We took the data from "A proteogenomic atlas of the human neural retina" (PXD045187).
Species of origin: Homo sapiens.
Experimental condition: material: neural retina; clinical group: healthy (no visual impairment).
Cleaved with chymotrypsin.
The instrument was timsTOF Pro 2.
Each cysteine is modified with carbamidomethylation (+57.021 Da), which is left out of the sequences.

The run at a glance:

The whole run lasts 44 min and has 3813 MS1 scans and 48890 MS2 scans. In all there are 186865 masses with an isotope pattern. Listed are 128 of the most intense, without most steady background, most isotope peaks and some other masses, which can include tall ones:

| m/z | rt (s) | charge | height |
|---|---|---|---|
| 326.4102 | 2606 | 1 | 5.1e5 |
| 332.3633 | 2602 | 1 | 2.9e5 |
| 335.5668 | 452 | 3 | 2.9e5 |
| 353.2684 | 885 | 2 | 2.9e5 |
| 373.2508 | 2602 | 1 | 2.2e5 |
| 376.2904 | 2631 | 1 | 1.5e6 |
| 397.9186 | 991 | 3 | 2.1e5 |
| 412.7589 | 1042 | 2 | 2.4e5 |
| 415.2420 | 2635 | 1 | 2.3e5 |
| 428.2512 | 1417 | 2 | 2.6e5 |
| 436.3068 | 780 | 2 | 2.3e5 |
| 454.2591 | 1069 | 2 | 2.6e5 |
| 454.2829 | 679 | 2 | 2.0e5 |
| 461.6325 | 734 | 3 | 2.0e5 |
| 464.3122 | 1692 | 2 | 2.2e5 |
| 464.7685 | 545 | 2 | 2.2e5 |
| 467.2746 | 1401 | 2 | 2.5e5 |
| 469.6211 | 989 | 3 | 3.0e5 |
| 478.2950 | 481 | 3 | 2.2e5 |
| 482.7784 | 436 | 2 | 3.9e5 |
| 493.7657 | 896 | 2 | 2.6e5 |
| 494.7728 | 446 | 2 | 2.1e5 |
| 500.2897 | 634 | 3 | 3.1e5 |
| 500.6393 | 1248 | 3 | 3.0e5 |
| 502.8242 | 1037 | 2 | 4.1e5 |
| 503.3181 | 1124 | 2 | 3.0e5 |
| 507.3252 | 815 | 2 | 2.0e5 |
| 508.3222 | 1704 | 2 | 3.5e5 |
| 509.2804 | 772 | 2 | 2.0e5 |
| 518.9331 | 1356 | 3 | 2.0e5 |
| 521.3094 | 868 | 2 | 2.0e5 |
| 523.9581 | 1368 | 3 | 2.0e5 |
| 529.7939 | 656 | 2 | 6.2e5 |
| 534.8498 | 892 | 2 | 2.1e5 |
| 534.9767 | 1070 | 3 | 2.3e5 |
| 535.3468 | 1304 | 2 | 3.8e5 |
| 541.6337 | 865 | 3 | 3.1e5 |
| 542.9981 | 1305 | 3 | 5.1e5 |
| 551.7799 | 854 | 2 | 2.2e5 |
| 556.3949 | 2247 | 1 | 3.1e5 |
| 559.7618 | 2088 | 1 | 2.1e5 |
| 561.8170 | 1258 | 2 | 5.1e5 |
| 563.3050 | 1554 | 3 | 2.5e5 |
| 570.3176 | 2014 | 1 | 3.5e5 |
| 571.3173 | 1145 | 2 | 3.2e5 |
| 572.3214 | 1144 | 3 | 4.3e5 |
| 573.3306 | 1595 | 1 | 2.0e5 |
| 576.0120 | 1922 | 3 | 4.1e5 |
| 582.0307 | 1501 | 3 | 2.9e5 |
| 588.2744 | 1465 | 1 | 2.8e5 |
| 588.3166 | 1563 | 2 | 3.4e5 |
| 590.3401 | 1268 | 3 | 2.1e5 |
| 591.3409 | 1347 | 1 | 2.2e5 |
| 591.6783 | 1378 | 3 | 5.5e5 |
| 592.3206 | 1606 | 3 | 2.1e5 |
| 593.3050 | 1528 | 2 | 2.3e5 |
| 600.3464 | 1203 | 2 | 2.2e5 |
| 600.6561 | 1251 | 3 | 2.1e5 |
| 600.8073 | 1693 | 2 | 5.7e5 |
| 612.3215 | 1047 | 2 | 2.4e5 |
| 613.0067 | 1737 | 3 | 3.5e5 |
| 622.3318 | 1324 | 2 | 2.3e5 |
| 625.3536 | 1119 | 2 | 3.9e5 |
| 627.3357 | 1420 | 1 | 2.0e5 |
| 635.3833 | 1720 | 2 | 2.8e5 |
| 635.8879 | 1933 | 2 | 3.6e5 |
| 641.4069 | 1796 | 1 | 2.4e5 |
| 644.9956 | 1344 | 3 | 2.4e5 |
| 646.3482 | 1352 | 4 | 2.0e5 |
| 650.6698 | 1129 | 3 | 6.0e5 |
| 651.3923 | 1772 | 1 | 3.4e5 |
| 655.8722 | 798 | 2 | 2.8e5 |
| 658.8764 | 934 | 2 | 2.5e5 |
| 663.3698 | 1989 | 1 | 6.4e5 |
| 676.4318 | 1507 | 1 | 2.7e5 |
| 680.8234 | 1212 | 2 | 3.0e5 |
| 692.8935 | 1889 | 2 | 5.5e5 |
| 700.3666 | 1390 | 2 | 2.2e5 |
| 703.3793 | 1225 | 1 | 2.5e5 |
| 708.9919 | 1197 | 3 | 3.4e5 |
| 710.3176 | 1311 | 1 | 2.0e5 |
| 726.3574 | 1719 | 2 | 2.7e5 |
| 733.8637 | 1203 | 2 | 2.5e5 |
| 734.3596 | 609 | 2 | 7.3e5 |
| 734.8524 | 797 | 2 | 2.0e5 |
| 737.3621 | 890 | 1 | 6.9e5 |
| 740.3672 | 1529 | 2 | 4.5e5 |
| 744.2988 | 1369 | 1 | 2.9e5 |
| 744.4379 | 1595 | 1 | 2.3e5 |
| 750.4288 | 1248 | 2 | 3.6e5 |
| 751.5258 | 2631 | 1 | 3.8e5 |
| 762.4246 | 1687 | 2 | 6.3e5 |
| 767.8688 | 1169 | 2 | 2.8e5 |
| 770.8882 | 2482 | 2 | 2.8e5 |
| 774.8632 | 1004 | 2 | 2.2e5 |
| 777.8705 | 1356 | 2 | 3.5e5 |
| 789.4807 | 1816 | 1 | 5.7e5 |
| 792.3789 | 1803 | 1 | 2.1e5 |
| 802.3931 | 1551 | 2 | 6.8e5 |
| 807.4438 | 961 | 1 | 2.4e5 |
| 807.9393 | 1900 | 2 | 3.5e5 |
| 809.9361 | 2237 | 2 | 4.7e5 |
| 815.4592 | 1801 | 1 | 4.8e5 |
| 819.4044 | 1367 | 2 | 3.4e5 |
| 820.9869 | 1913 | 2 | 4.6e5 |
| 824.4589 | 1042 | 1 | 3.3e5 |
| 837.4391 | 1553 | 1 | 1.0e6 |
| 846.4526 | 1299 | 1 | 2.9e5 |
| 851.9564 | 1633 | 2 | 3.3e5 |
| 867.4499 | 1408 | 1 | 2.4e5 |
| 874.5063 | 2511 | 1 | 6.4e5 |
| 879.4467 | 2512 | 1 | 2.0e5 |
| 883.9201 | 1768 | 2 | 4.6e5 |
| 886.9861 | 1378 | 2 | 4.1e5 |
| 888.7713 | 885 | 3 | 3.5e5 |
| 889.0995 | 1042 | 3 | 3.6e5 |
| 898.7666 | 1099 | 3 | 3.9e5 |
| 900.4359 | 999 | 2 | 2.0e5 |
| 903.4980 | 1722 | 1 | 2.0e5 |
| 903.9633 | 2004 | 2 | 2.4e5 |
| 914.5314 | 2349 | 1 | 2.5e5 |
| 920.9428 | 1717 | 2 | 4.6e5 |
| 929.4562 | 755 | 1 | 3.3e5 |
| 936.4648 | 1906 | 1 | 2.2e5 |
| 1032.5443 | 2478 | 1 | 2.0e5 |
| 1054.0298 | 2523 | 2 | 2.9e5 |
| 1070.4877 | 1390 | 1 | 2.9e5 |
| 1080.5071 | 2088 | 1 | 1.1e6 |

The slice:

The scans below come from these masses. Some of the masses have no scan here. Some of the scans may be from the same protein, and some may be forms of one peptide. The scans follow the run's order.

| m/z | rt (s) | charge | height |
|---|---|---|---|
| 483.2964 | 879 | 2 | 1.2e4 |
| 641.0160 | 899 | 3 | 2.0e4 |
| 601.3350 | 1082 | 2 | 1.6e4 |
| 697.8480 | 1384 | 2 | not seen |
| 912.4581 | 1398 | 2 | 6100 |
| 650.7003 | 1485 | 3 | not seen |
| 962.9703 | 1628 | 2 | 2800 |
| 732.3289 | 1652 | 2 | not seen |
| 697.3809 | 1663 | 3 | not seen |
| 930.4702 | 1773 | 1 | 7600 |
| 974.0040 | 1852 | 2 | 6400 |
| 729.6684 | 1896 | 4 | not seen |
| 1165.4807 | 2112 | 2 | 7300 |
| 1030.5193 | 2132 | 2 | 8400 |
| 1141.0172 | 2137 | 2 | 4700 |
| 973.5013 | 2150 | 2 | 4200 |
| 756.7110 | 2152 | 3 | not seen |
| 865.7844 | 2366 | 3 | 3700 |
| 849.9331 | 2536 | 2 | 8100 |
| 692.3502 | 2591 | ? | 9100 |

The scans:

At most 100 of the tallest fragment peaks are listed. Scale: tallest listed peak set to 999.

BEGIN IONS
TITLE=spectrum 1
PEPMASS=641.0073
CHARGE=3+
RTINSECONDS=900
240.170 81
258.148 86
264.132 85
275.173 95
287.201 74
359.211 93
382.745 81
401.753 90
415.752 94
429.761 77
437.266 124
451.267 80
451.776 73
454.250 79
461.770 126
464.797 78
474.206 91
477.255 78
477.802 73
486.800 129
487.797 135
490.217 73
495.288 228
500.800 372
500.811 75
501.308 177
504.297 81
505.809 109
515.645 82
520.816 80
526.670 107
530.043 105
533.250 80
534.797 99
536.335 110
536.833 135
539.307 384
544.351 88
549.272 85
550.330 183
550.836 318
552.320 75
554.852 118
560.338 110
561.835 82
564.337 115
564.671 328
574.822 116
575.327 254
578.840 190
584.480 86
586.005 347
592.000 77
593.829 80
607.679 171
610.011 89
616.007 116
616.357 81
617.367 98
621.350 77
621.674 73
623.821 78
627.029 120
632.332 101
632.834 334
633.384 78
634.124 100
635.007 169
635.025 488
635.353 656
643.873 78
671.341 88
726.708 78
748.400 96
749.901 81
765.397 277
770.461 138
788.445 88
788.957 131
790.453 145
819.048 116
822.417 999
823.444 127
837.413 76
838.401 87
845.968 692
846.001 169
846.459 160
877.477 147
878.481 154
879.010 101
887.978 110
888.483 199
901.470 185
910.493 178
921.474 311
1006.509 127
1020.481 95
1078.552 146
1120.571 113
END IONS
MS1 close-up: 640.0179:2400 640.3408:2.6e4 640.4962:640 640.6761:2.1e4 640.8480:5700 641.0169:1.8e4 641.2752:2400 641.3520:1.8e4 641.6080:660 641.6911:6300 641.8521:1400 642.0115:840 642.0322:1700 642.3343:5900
What it could be:
1) TEDSKRIAVVGEGREKF	0.99
Peak annotations:
b10(2+): 550.330
b11(2+): 578.840
y11-H2O(2+): 593.829
p-H2O(3+): 635.007
p-NH3(3+): 635.353
b14(2+): 749.901
y6: 765.397
y14(2+): 788.445
y14(2+) M+1: 788.957
y7: 822.417
y15(2+): 845.968
y15(2+) M+1: 846.459
b16(2+): 878.481
b8: 901.470
y16(2+): 910.493
y8: 921.474

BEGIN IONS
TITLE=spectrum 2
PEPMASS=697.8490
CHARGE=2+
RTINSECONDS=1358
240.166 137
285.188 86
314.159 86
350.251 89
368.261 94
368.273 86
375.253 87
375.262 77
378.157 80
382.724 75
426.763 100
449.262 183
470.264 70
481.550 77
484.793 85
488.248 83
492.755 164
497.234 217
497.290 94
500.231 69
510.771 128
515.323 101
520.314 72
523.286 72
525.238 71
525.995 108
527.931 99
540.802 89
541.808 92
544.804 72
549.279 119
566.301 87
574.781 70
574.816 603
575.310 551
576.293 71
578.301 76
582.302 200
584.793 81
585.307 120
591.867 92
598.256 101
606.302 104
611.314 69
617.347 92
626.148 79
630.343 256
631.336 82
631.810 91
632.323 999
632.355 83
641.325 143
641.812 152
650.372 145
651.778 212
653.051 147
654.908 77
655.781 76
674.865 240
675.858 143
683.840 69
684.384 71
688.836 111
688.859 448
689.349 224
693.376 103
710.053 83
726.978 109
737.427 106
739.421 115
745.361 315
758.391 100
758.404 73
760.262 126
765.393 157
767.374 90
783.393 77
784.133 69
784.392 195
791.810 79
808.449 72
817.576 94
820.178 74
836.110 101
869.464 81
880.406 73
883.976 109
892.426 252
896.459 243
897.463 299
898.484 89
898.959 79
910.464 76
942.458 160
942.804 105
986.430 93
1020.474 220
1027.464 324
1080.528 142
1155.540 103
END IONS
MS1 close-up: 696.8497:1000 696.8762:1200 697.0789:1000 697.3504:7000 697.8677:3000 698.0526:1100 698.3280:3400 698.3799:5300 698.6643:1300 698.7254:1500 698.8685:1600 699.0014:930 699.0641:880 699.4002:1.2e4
What it could be:
1) [Gln->pyro-Glu]-QKKFDDFQKDL	0.99
Peak annotations:
b4-H2O: 497.290
b4: 515.323
b9-NH3(2+): 566.301
b9(2+): 574.781
y9(2+): 578.301
b5: 630.343
b5 M+1: 631.336
b10(2+): 632.323
y5-H2O: 632.355
y5: 650.372
p-H2O(2+): 688.836
p-NH3(2+): 689.349
b6: 745.361
y6: 765.393
y7: 880.406
b7: 892.426
b8: 1020.474
y8: 1027.464
y9: 1155.540

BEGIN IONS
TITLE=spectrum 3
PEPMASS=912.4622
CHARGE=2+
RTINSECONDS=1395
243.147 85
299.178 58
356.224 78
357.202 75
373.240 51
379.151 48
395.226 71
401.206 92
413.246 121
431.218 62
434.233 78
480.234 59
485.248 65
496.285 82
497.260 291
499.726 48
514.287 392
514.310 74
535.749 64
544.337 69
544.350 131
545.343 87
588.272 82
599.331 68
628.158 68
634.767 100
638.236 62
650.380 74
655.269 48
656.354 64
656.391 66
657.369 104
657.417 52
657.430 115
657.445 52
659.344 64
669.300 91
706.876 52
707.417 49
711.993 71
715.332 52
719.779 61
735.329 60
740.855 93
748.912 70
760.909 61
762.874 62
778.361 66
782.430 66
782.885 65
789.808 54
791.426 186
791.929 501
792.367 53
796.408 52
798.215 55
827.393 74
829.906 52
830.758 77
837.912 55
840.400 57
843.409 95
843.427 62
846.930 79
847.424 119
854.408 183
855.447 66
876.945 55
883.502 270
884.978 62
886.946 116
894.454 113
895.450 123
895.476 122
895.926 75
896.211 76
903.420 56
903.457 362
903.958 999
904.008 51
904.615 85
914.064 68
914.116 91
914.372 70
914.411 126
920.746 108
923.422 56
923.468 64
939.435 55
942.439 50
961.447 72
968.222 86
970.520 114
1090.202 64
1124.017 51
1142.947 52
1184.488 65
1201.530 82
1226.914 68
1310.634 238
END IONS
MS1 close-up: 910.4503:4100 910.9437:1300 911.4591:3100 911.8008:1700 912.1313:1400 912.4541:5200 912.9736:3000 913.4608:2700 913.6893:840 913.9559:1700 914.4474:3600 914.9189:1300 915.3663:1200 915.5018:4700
What it could be:
1) NQLGTPQDSPELRQQL	0.99
Peak annotations:
int QLG: 299.178
int PELR: 496.285
y4: 544.337
y5: 657.417
y14-H2O(2+): 782.430
b14(2+): 782.885
y14(2+): 791.426
b15-H2O(2+): 837.912
b15(2+): 846.930
b15(2+) M+1: 847.424
b8: 854.408
y15(2+): 855.447
y7: 883.502
p-H2O(2+): 903.457
p-NH3(2+): 903.958
b9-H2O: 923.422
y8: 970.520
y11: 1310.634

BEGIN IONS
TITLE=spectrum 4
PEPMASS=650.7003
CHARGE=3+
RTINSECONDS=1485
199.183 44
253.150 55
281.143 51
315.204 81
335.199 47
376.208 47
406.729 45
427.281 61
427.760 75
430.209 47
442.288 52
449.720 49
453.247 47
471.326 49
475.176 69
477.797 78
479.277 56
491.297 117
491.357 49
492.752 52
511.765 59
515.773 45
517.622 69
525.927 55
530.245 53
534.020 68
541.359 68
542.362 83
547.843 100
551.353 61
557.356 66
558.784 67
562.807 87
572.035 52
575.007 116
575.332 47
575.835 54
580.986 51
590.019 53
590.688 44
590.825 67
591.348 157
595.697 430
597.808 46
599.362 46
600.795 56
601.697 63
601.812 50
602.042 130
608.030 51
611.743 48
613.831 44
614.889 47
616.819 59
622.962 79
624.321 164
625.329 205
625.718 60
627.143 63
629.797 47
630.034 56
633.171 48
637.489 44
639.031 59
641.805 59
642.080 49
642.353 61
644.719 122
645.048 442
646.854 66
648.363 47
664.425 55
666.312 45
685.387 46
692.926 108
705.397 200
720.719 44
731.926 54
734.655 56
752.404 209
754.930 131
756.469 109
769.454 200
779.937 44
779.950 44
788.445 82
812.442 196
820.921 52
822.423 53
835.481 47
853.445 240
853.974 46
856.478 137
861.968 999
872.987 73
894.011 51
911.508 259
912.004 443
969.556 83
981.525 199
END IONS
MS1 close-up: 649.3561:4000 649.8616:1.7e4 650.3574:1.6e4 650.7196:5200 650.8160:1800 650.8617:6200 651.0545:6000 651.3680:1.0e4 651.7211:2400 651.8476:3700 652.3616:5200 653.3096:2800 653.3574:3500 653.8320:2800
What it could be:
1) KVVDVLDSIKTKGKSADF	0.99
Peak annotations:
b7-H2O(2+): 376.208
b4: 442.288
int IKTK: 471.326
b5: 541.359
y11(2+): 591.348
y6: 624.321
p-H2O(3+): 644.719
p-NH3(3+): 645.048
y13(2+): 705.397
y7: 752.404
y14(2+): 754.930
b14(2+): 756.469
b7: 769.454
y15(2+): 812.442
b16(2+): 835.481
y8: 853.445
b8: 856.478
y16(2+): 861.968
y17(2+): 911.508
y17(2+) M+1: 912.004
b9: 969.556
y9: 981.525

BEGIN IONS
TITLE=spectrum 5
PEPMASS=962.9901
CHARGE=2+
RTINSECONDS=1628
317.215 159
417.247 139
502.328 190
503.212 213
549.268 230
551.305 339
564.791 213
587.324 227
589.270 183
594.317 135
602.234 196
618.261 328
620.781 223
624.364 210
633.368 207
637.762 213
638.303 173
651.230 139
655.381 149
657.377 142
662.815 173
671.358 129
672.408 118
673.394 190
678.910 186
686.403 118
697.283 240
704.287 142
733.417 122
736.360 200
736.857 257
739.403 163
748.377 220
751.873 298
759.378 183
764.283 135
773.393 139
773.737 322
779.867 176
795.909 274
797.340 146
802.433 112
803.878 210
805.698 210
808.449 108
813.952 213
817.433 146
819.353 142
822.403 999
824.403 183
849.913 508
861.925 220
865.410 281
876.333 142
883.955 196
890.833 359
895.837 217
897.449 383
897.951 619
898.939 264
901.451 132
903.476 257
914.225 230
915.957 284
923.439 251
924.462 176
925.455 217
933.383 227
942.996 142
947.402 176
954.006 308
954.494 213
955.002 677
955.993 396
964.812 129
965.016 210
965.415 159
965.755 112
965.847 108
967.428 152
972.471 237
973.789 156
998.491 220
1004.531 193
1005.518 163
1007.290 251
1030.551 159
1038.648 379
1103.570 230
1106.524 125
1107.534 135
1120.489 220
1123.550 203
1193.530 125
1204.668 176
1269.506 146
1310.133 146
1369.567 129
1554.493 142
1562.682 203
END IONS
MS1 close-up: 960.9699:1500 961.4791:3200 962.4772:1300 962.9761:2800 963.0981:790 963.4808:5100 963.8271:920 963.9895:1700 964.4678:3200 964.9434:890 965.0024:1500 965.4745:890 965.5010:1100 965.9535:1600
What it could be:
1) ILHDDEVTVTEDKINAL	0.99
Peak annotations:
y6-H2O: 655.381
y12-H2O(2+): 657.377
y6: 673.394
b13(2+): 748.377
b14-H2O(2+): 795.909
y7: 802.433
b7: 822.403
y15(2+): 849.913
b15(2+): 861.925
b16(2+): 897.449
y16-NH3(2+): 897.951
y8: 903.476
b8: 923.439
p-H2O(2+): 954.006
p-NH3(2+): 954.494
b9-H2O: 1004.531
b9-H2O M+1: 1005.518
y10: 1103.570
b10: 1123.550

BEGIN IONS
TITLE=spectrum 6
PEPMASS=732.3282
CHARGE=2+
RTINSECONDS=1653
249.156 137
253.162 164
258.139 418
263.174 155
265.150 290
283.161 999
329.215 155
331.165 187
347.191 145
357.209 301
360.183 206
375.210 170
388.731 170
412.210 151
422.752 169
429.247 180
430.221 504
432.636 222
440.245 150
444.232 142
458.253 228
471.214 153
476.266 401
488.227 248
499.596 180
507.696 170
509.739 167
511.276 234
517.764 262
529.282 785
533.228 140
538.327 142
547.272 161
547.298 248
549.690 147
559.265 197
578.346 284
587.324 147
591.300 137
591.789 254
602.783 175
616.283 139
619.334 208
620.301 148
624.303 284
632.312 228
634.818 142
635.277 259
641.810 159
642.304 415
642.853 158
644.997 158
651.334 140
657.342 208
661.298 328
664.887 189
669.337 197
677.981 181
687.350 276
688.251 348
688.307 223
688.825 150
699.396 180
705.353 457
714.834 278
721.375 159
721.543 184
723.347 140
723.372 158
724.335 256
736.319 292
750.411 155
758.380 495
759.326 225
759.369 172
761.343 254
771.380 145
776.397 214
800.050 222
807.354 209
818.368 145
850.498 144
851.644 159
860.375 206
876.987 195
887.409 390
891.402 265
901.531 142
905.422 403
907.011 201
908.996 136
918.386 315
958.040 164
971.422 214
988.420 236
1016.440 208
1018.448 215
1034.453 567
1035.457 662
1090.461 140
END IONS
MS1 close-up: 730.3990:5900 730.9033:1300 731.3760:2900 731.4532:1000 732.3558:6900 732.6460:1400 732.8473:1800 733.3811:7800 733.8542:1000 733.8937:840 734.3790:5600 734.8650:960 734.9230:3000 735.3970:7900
What it could be:
1) TSSVTAGTAEEFTY	0.99
Peak annotations:
int TAGT: 331.165
b6-H2O: 529.282
b6: 547.272
y4: 559.265
b8-H2O: 687.350
y5: 688.307
b8: 705.353
p-H2O(2+): 723.347
b9-H2O: 758.380
y6: 759.326
b9: 776.397
y7: 860.375
b10-H2O: 887.409
b10: 905.422
y9: 988.420
b11-H2O: 1016.440
b11: 1034.453
b11 M+1: 1035.457

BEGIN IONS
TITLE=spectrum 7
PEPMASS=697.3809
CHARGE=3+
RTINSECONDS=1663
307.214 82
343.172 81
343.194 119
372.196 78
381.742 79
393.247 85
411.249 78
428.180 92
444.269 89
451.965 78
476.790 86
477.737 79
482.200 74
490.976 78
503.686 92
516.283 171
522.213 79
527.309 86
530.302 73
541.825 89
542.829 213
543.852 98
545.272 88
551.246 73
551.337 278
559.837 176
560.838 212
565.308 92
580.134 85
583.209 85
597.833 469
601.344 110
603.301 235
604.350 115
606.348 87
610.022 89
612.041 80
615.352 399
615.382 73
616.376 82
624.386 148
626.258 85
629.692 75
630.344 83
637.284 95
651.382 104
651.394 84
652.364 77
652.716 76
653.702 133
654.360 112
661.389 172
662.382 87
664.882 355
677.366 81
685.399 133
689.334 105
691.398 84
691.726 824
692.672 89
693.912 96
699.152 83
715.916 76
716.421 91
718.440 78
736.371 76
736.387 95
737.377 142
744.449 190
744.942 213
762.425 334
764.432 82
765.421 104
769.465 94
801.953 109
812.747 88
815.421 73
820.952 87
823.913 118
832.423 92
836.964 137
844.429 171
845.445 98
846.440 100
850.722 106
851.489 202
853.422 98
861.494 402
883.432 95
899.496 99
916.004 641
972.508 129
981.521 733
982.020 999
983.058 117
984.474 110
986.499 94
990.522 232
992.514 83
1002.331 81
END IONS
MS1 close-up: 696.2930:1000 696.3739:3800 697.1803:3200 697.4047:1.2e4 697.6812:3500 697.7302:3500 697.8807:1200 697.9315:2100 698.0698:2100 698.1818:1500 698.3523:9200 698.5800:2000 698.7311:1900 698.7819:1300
What it could be:
1) KMEVDQLKKEVTLERML	0.99
Peak annotations:
b9-H2O(2+): 541.825
y9(2+): 559.837
b5: 603.301
b10-H2O(2+): 606.348
b10(2+): 615.352
y5: 661.389
y5 M+1: 662.382
b11(2+): 664.882
p-H2O(3+): 691.398
p-NH3(3+): 691.726
y12(2+): 744.449
y12(2+) M+1: 744.942
y6: 762.425
y13(2+): 801.953
b7: 844.429
b7 M+1: 845.445
b7 M+2: 846.440
y14(2+): 851.489
y7: 861.494
y15(2+): 916.004
b8: 972.508
y16(2+): 981.521
y16(2+) M+1: 982.020
y8: 990.522

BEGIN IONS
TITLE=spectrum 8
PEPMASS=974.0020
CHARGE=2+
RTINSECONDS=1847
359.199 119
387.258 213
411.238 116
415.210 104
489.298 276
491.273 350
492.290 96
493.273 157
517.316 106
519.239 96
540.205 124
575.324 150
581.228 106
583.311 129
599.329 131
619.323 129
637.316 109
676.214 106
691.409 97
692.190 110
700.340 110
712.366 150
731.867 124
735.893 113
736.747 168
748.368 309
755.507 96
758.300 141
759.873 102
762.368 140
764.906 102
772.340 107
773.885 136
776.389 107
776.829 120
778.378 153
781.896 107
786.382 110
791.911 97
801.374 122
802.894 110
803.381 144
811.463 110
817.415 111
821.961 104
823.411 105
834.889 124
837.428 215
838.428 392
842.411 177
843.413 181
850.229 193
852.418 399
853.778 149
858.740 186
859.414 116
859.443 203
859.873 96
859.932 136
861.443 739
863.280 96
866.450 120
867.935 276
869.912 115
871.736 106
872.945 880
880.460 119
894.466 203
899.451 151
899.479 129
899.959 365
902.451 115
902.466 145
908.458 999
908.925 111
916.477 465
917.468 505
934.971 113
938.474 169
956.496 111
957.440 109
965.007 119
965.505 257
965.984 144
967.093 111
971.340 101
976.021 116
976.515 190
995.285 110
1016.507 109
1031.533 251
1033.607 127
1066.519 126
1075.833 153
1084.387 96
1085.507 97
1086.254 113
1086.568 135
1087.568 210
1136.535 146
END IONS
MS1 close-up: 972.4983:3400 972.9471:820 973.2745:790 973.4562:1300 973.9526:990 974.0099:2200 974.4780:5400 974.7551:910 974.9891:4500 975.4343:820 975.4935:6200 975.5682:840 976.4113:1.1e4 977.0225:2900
What it could be:
1) LVYDQELLGPSDKSQAAL	0.99
Peak annotations:
b5: 619.323
b6: 748.368
b14-NH3(2+): 764.906
y15(2+): 786.382
b15(2+): 837.428
b7-H2O: 843.413
y16-NH3(2+): 859.414
b7: 861.443
y16(2+): 867.935
b16(2+): 872.945
y9-NH3: 899.451
b17-NH3(2+): 899.959
b17(2+): 908.458
y17-NH3(2+): 908.925
y9: 916.477
y17(2+): 917.468
b8-H2O: 956.496
p-H2O(2+): 965.007
p-NH3(2+): 965.505
b9: 1031.533
y11: 1086.568

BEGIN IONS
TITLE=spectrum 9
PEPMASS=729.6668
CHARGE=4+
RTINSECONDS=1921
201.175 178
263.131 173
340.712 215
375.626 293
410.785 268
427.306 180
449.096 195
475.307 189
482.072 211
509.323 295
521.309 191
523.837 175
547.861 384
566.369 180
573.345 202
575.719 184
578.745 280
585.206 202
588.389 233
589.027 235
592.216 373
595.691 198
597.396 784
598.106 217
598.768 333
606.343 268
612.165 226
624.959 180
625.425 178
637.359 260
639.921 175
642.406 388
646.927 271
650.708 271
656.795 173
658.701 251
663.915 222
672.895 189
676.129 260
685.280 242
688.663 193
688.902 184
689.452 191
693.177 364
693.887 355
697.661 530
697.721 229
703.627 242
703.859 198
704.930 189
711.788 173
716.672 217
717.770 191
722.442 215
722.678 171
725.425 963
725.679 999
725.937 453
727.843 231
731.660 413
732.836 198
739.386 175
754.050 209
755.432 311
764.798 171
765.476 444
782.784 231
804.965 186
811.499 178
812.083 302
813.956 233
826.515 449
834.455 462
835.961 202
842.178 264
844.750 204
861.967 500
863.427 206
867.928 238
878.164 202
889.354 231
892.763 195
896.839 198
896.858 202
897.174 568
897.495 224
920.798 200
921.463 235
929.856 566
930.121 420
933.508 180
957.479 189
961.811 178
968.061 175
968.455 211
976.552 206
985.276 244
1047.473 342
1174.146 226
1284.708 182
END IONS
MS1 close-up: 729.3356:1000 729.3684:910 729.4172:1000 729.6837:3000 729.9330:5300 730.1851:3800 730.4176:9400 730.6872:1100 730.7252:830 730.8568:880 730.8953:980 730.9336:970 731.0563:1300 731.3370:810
What it could be:
1) KVGSAKPGLQKVVDVLDSIKTKGKSADF	0.90
Peak annotations:
b12-H2O(2+): 588.389
b13(2+): 646.927
y18(3+): 650.708
b8: 725.425
b22(3+): 764.798
b24(3+): 826.515
y16(2+): 861.967
y26(3+): 896.839
y26(3+) M+1: 897.174
y26(3+) M+2: 897.495
y27(3+): 929.856
b19(2+): 968.061

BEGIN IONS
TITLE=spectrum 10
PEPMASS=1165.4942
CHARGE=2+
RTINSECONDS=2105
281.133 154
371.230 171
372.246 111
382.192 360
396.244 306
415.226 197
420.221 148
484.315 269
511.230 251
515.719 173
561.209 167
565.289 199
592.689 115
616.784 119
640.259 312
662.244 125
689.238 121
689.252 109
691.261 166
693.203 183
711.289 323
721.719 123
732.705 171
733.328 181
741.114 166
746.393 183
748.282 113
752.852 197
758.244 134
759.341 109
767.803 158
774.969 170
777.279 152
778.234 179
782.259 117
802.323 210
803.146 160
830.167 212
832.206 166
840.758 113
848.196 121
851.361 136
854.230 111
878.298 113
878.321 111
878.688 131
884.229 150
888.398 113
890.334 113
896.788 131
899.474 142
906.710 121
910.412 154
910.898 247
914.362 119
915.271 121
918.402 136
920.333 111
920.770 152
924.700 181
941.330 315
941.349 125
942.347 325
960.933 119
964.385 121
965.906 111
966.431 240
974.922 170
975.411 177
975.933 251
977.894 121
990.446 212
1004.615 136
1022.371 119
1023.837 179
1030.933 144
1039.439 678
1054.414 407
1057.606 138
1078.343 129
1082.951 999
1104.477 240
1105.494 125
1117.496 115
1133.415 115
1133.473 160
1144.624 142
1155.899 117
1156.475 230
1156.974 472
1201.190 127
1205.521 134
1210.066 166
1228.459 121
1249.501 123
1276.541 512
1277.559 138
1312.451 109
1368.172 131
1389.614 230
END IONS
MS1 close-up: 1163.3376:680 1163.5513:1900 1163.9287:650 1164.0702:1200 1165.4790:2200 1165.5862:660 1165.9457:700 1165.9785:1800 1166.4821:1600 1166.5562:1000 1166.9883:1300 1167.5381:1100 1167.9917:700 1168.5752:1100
What it could be:
1) DRVIDFDENTALDDAEEESF	0.99
Peak annotations:
y5: 640.259
y6: 711.289
b6: 746.393
b13(2+): 752.852
b16(2+): 910.412
b16(2+) M+1: 910.898
y8: 941.330
y8 M+1: 942.347
b17-H2O(2+): 965.906
b17-NH3(2+): 966.431
b17(2+): 974.922
b17(2+) M+1: 975.411
b8: 990.446
b18-NH3(2+): 1030.933
b18(2+): 1039.439
y9: 1054.414
b19(2+): 1082.951
b9: 1104.477
b9 M+1: 1105.494
p-H2O(2+): 1156.475
p-NH3(2+): 1156.974
b10: 1205.521
b11: 1276.541
b11 M+1: 1277.559
b12: 1389.614

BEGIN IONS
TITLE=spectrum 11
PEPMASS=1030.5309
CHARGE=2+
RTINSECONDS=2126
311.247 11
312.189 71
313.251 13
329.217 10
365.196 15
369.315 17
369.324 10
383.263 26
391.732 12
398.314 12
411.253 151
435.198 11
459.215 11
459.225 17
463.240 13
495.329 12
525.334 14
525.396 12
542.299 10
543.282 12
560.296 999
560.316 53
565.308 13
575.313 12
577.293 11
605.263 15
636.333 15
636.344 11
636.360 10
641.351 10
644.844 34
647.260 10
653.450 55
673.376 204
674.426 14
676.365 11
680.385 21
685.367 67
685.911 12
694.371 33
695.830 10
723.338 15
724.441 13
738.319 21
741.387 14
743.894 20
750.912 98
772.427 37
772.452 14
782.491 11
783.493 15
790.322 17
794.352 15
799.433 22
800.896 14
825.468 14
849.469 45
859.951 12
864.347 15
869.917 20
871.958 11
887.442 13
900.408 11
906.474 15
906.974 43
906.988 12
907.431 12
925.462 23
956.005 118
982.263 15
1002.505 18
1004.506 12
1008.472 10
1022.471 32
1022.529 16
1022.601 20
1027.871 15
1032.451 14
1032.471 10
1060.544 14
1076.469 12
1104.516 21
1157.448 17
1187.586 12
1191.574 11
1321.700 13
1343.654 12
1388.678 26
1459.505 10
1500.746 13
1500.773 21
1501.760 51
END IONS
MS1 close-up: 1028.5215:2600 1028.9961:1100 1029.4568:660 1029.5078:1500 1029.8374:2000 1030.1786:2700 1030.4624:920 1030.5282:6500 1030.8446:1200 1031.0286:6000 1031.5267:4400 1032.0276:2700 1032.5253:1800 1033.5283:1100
What it could be:
1) VILAKGAEEM[Oxidation]ETVIPVDVM	0.99
Peak annotations:
y4: 463.240
b5: 525.396
y5: 560.296
b12-NH3(2+): 636.333
b12(2+): 644.844
b7: 653.450
y6: 673.376
b13-H2O(2+): 685.367
b13(2+): 694.371
b14(2+): 750.912
y7: 772.427
b8: 782.491
b15(2+): 799.433
b17(2+): 906.474
b17(2+) M+1: 906.988
b18(2+): 956.005
y9: 1002.505
b11: 1187.586
y12-CH4SO: 1343.654
b14: 1500.773

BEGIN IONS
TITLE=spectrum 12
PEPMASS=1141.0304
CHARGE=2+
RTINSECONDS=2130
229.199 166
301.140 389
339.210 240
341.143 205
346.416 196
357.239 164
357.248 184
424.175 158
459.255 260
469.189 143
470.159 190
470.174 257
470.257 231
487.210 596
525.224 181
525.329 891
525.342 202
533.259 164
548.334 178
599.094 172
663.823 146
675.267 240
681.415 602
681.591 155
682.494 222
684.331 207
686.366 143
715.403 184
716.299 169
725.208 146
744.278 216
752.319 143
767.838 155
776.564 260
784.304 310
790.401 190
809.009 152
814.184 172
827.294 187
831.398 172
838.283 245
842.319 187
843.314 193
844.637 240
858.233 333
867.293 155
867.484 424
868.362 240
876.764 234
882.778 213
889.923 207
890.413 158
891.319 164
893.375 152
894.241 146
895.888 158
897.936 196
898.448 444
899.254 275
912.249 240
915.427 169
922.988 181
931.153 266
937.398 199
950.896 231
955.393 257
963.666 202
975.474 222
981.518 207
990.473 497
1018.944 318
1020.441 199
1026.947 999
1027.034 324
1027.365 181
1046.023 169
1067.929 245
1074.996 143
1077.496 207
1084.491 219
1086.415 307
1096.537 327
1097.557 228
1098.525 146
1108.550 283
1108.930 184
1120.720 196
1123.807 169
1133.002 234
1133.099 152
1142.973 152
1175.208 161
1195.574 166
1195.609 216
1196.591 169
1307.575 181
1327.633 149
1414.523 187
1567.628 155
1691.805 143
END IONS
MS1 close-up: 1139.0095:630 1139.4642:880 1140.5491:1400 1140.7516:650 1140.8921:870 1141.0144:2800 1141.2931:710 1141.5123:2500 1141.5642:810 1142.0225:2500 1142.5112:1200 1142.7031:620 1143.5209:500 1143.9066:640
What it could be:
1) NGEGEPEELMVDNWRPAQPL	0.90
Peak annotations:
b5-NH3: 470.159
y11(2+): 663.823
y6: 681.415
b8: 842.319
b8 M+1: 843.314
y7: 867.484
y15(2+): 897.936
b9-H2O: 937.398
b9: 955.393
y8: 981.518
b18(2+): 1026.947
y19-H2O(2+): 1074.996
b10: 1086.415
y9: 1096.537
y9 M+1: 1097.557
y10: 1195.609
b13: 1414.523

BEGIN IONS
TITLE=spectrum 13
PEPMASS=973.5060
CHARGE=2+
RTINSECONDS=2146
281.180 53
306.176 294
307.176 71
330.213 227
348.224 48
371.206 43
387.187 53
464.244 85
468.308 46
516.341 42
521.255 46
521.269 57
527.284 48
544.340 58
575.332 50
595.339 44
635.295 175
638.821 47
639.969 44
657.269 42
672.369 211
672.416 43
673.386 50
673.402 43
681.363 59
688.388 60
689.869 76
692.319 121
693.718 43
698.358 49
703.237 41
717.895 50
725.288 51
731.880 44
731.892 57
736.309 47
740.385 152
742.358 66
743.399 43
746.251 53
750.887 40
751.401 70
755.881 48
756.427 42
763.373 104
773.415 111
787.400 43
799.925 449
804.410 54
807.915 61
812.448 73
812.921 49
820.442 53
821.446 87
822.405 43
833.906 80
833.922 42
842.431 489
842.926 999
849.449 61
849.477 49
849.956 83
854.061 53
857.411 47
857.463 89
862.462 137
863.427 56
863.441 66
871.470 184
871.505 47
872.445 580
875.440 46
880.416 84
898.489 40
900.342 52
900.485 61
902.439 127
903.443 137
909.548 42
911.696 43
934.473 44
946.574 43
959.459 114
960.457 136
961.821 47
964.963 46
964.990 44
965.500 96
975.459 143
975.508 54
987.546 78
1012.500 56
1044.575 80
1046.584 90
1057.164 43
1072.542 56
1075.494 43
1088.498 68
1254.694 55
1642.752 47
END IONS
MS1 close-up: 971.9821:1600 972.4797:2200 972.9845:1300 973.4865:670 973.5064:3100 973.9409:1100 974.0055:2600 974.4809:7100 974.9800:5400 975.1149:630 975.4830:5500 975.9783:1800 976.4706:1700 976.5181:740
What it could be:
1) FTVPVSRSLGPLGGGSQTW	0.99
Peak annotations:
y4: 521.255
y6: 635.295
y7: 692.319
y15-H2O(2+): 742.358
y15(2+): 751.401
y8-H2O: 787.400
y16(2+): 799.925
b17-NH3(2+): 812.448
y17(2+): 849.449
y17(2+) M+1: 849.956
b8-NH3: 857.463
b18-H2O(2+): 862.462
b18(2+): 871.470
y9: 902.439
y9 M+1: 903.443
y10: 959.459
y10 M+1: 960.457
p-NH3(2+): 964.990
p-NH3(2+) M+1: 965.500
b9: 987.546
b10: 1044.575
y11: 1072.542
b12: 1254.694

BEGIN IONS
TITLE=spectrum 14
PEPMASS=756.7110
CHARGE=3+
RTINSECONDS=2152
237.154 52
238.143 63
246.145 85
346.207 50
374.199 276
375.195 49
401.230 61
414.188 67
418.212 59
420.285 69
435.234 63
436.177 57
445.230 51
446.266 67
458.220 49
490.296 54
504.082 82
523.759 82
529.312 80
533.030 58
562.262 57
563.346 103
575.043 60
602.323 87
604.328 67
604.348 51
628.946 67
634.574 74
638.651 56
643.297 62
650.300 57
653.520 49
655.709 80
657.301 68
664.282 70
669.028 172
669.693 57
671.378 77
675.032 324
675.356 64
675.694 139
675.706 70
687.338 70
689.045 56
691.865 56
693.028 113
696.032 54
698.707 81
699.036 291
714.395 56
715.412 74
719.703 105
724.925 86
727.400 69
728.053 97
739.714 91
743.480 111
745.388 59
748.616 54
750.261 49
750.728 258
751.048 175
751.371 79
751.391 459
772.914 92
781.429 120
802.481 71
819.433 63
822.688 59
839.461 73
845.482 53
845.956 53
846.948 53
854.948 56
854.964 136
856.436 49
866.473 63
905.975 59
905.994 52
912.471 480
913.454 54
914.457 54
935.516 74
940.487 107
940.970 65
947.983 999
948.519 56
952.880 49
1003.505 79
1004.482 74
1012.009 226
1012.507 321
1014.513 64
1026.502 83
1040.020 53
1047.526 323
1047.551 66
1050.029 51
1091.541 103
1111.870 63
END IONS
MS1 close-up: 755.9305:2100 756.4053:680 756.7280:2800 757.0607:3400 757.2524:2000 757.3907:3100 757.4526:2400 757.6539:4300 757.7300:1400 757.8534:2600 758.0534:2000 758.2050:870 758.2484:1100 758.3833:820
What it could be:
1) SSAQADFNQLAELDRQIKSF	0.90
Peak annotations:
y5-H2O: 604.348
y13-NH3(2+): 772.914
y14-H2O(2+): 845.956
y14(2+): 854.948
y15(2+): 912.471
y16(2+): 947.983
y17-NH3(2+): 1003.505
y17(2+): 1012.009
y17(2+) M+1: 1012.507
y18(2+): 1047.526

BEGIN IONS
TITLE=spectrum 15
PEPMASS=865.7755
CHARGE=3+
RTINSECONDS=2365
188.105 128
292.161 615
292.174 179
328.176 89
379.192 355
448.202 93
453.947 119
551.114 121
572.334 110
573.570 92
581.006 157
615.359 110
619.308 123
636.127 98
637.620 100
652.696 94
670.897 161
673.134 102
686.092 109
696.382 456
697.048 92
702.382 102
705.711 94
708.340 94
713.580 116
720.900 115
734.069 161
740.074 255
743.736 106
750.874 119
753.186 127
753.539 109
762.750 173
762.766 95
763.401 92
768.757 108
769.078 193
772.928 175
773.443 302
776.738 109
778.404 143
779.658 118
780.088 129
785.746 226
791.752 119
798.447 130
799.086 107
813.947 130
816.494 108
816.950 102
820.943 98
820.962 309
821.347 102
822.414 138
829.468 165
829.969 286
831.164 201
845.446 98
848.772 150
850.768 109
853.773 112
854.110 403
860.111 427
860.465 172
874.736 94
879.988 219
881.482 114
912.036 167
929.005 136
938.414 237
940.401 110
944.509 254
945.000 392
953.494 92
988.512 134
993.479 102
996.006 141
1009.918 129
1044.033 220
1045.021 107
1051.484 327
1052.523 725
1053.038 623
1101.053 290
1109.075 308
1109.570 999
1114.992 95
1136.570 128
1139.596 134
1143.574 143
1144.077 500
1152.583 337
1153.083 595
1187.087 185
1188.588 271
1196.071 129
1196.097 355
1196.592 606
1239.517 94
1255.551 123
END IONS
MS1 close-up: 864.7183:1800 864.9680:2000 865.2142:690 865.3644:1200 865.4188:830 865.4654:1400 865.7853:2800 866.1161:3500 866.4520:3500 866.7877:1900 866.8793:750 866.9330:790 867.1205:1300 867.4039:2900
What it could be:
1) QAIIKKIDLDSDGFLTESELSSW	0.90
Peak annotations:
b12(2+): 670.897
y6: 708.340
b14(2+): 772.928
b15-NH3(2+): 820.943
b15(2+): 829.468
b15(2+) M+1: 829.969
p-NH3(3+): 860.111
b16(2+): 879.988
y8: 938.414
b17(2+): 944.509
b17(2+) M+1: 945.000
b19-NH3(2+): 1044.033
y9: 1051.484
b19(2+): 1052.523
b19(2+) M+1: 1053.038
b20(2+): 1109.075
b21-H2O(2+): 1143.574
b21-NH3(2+): 1144.077
b21(2+): 1152.583
b21(2+) M+1: 1153.083
b22-H2O(2+): 1187.087
b22(2+): 1196.097
b22(2+) M+1: 1196.592
y11: 1255.551

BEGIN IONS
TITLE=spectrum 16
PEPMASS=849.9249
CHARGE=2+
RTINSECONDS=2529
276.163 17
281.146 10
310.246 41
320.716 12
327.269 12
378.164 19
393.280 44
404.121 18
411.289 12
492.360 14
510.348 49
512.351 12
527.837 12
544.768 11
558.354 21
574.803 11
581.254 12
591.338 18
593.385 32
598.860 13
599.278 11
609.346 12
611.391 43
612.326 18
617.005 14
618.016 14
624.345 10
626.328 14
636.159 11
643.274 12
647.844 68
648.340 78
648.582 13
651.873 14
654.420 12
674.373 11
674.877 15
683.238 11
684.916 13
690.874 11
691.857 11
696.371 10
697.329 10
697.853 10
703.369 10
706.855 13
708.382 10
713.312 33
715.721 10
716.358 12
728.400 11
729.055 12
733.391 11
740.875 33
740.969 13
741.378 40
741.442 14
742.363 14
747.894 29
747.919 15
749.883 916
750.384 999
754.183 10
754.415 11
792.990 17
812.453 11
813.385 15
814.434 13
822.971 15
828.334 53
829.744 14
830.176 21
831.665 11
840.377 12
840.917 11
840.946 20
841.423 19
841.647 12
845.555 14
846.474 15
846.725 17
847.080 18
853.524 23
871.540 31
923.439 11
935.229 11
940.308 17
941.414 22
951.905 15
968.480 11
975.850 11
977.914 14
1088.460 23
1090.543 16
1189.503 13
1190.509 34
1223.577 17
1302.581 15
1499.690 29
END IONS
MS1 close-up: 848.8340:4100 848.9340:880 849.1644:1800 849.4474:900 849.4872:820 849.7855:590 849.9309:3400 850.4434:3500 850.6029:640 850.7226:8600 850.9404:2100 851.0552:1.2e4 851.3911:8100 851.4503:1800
What it could be:
1) TVPVLTFIDNHGEAW	0.99
Peak annotations:
b5: 510.348
y9(2+): 544.768
y5-H2O: 581.254
b6-H2O: 593.385
y5: 599.278
b6: 611.391
y11-NH3(2+): 643.274
b12(2+): 647.844
b12(2+) M+1: 648.340
b13-H2O(2+): 703.369
y6: 713.312
y13-H2O(2+): 740.875
y13-NH3(2+): 741.378
b14(2+): 747.894
y13(2+): 749.883
y13(2+) M+1: 750.384
y7: 828.334
p-H2O(2+): 840.917
p-NH3(2+): 841.423
b8-H2O: 853.524
b8: 871.540
y8-H2O: 923.439
y8: 941.414
y9: 1088.460
y10: 1189.503
y11: 1302.581

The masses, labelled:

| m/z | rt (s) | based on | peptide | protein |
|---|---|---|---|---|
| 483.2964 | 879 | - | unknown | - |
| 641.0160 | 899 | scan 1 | TEDSKRIAVVGEGREKF | WDR1 |
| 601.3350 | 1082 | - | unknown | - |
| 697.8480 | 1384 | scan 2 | [Gln->pyro-Glu]-QKKFDDFQKDL | SPTAN1 |
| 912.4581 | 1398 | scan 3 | NQLGTPQDSPELRQQL | STX7 |
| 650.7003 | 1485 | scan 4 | KVVDVLDSIKTKGKSADF | CA2 |
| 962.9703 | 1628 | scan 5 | ILHDDEVTVTEDKINAL | RPLP1 |
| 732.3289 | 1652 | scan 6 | TSSVTAGTAEEFTY | RBP3 |
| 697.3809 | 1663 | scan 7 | KMEVDQLKKEVTLERML | GNGT1 |
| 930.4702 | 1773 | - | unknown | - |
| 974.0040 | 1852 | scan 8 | LVYDQELLGPSDKSQAAL | MICOS13 |
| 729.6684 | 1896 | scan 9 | KVGSAKPGLQKVVDVLDSIKTKGKSADF | CA2 |
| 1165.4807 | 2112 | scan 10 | DRVIDFDENTALDDAEEESF | RCN2 |
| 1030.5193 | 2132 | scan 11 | VILAKGAEEM[Oxidation]ETVIPVDVM | PARK7 |
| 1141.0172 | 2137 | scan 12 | NGEGEPEELMVDNWRPAQPL | CA2 |
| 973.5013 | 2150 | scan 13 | FTVPVSRSLGPLGGGSQTW | RBP3 |
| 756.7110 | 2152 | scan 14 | SSAQADFNQLAELDRQIKSF | SPTAN1 |
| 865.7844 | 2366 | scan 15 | QAIIKKIDLDSDGFLTESELSSW | RCN2 |
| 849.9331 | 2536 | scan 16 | TVPVLTFIDNHGEAW | RBP3 |
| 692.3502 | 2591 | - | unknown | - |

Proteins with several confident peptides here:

- Scans 2 and 14: 2 peptides of Spectrin alpha chain, non-erythrocytic 1 (SPTAN1, Q13813). These scans cover residues 1130-1140 and 2141-2160 of its 2472 residues.
- Scans 4, 9 and 12: 3 peptides of Carbonic anhydrase 2 (CA2, P00918). These scans cover residues 148-175 and 231-250 of its 260 residues.
- Scans 6, 13 and 16: 3 peptides of Retinol-binding protein 3 (RBP3, P10745). These scans cover residues 278-296, 592-606 and 1143-1156 of its 1247 residues.
- Scans 10 and 15: 2 peptides of Reticulocalbin-2 (RCN2, Q14257). These scans cover residues 67-89 and 128-147 of its 317 residues.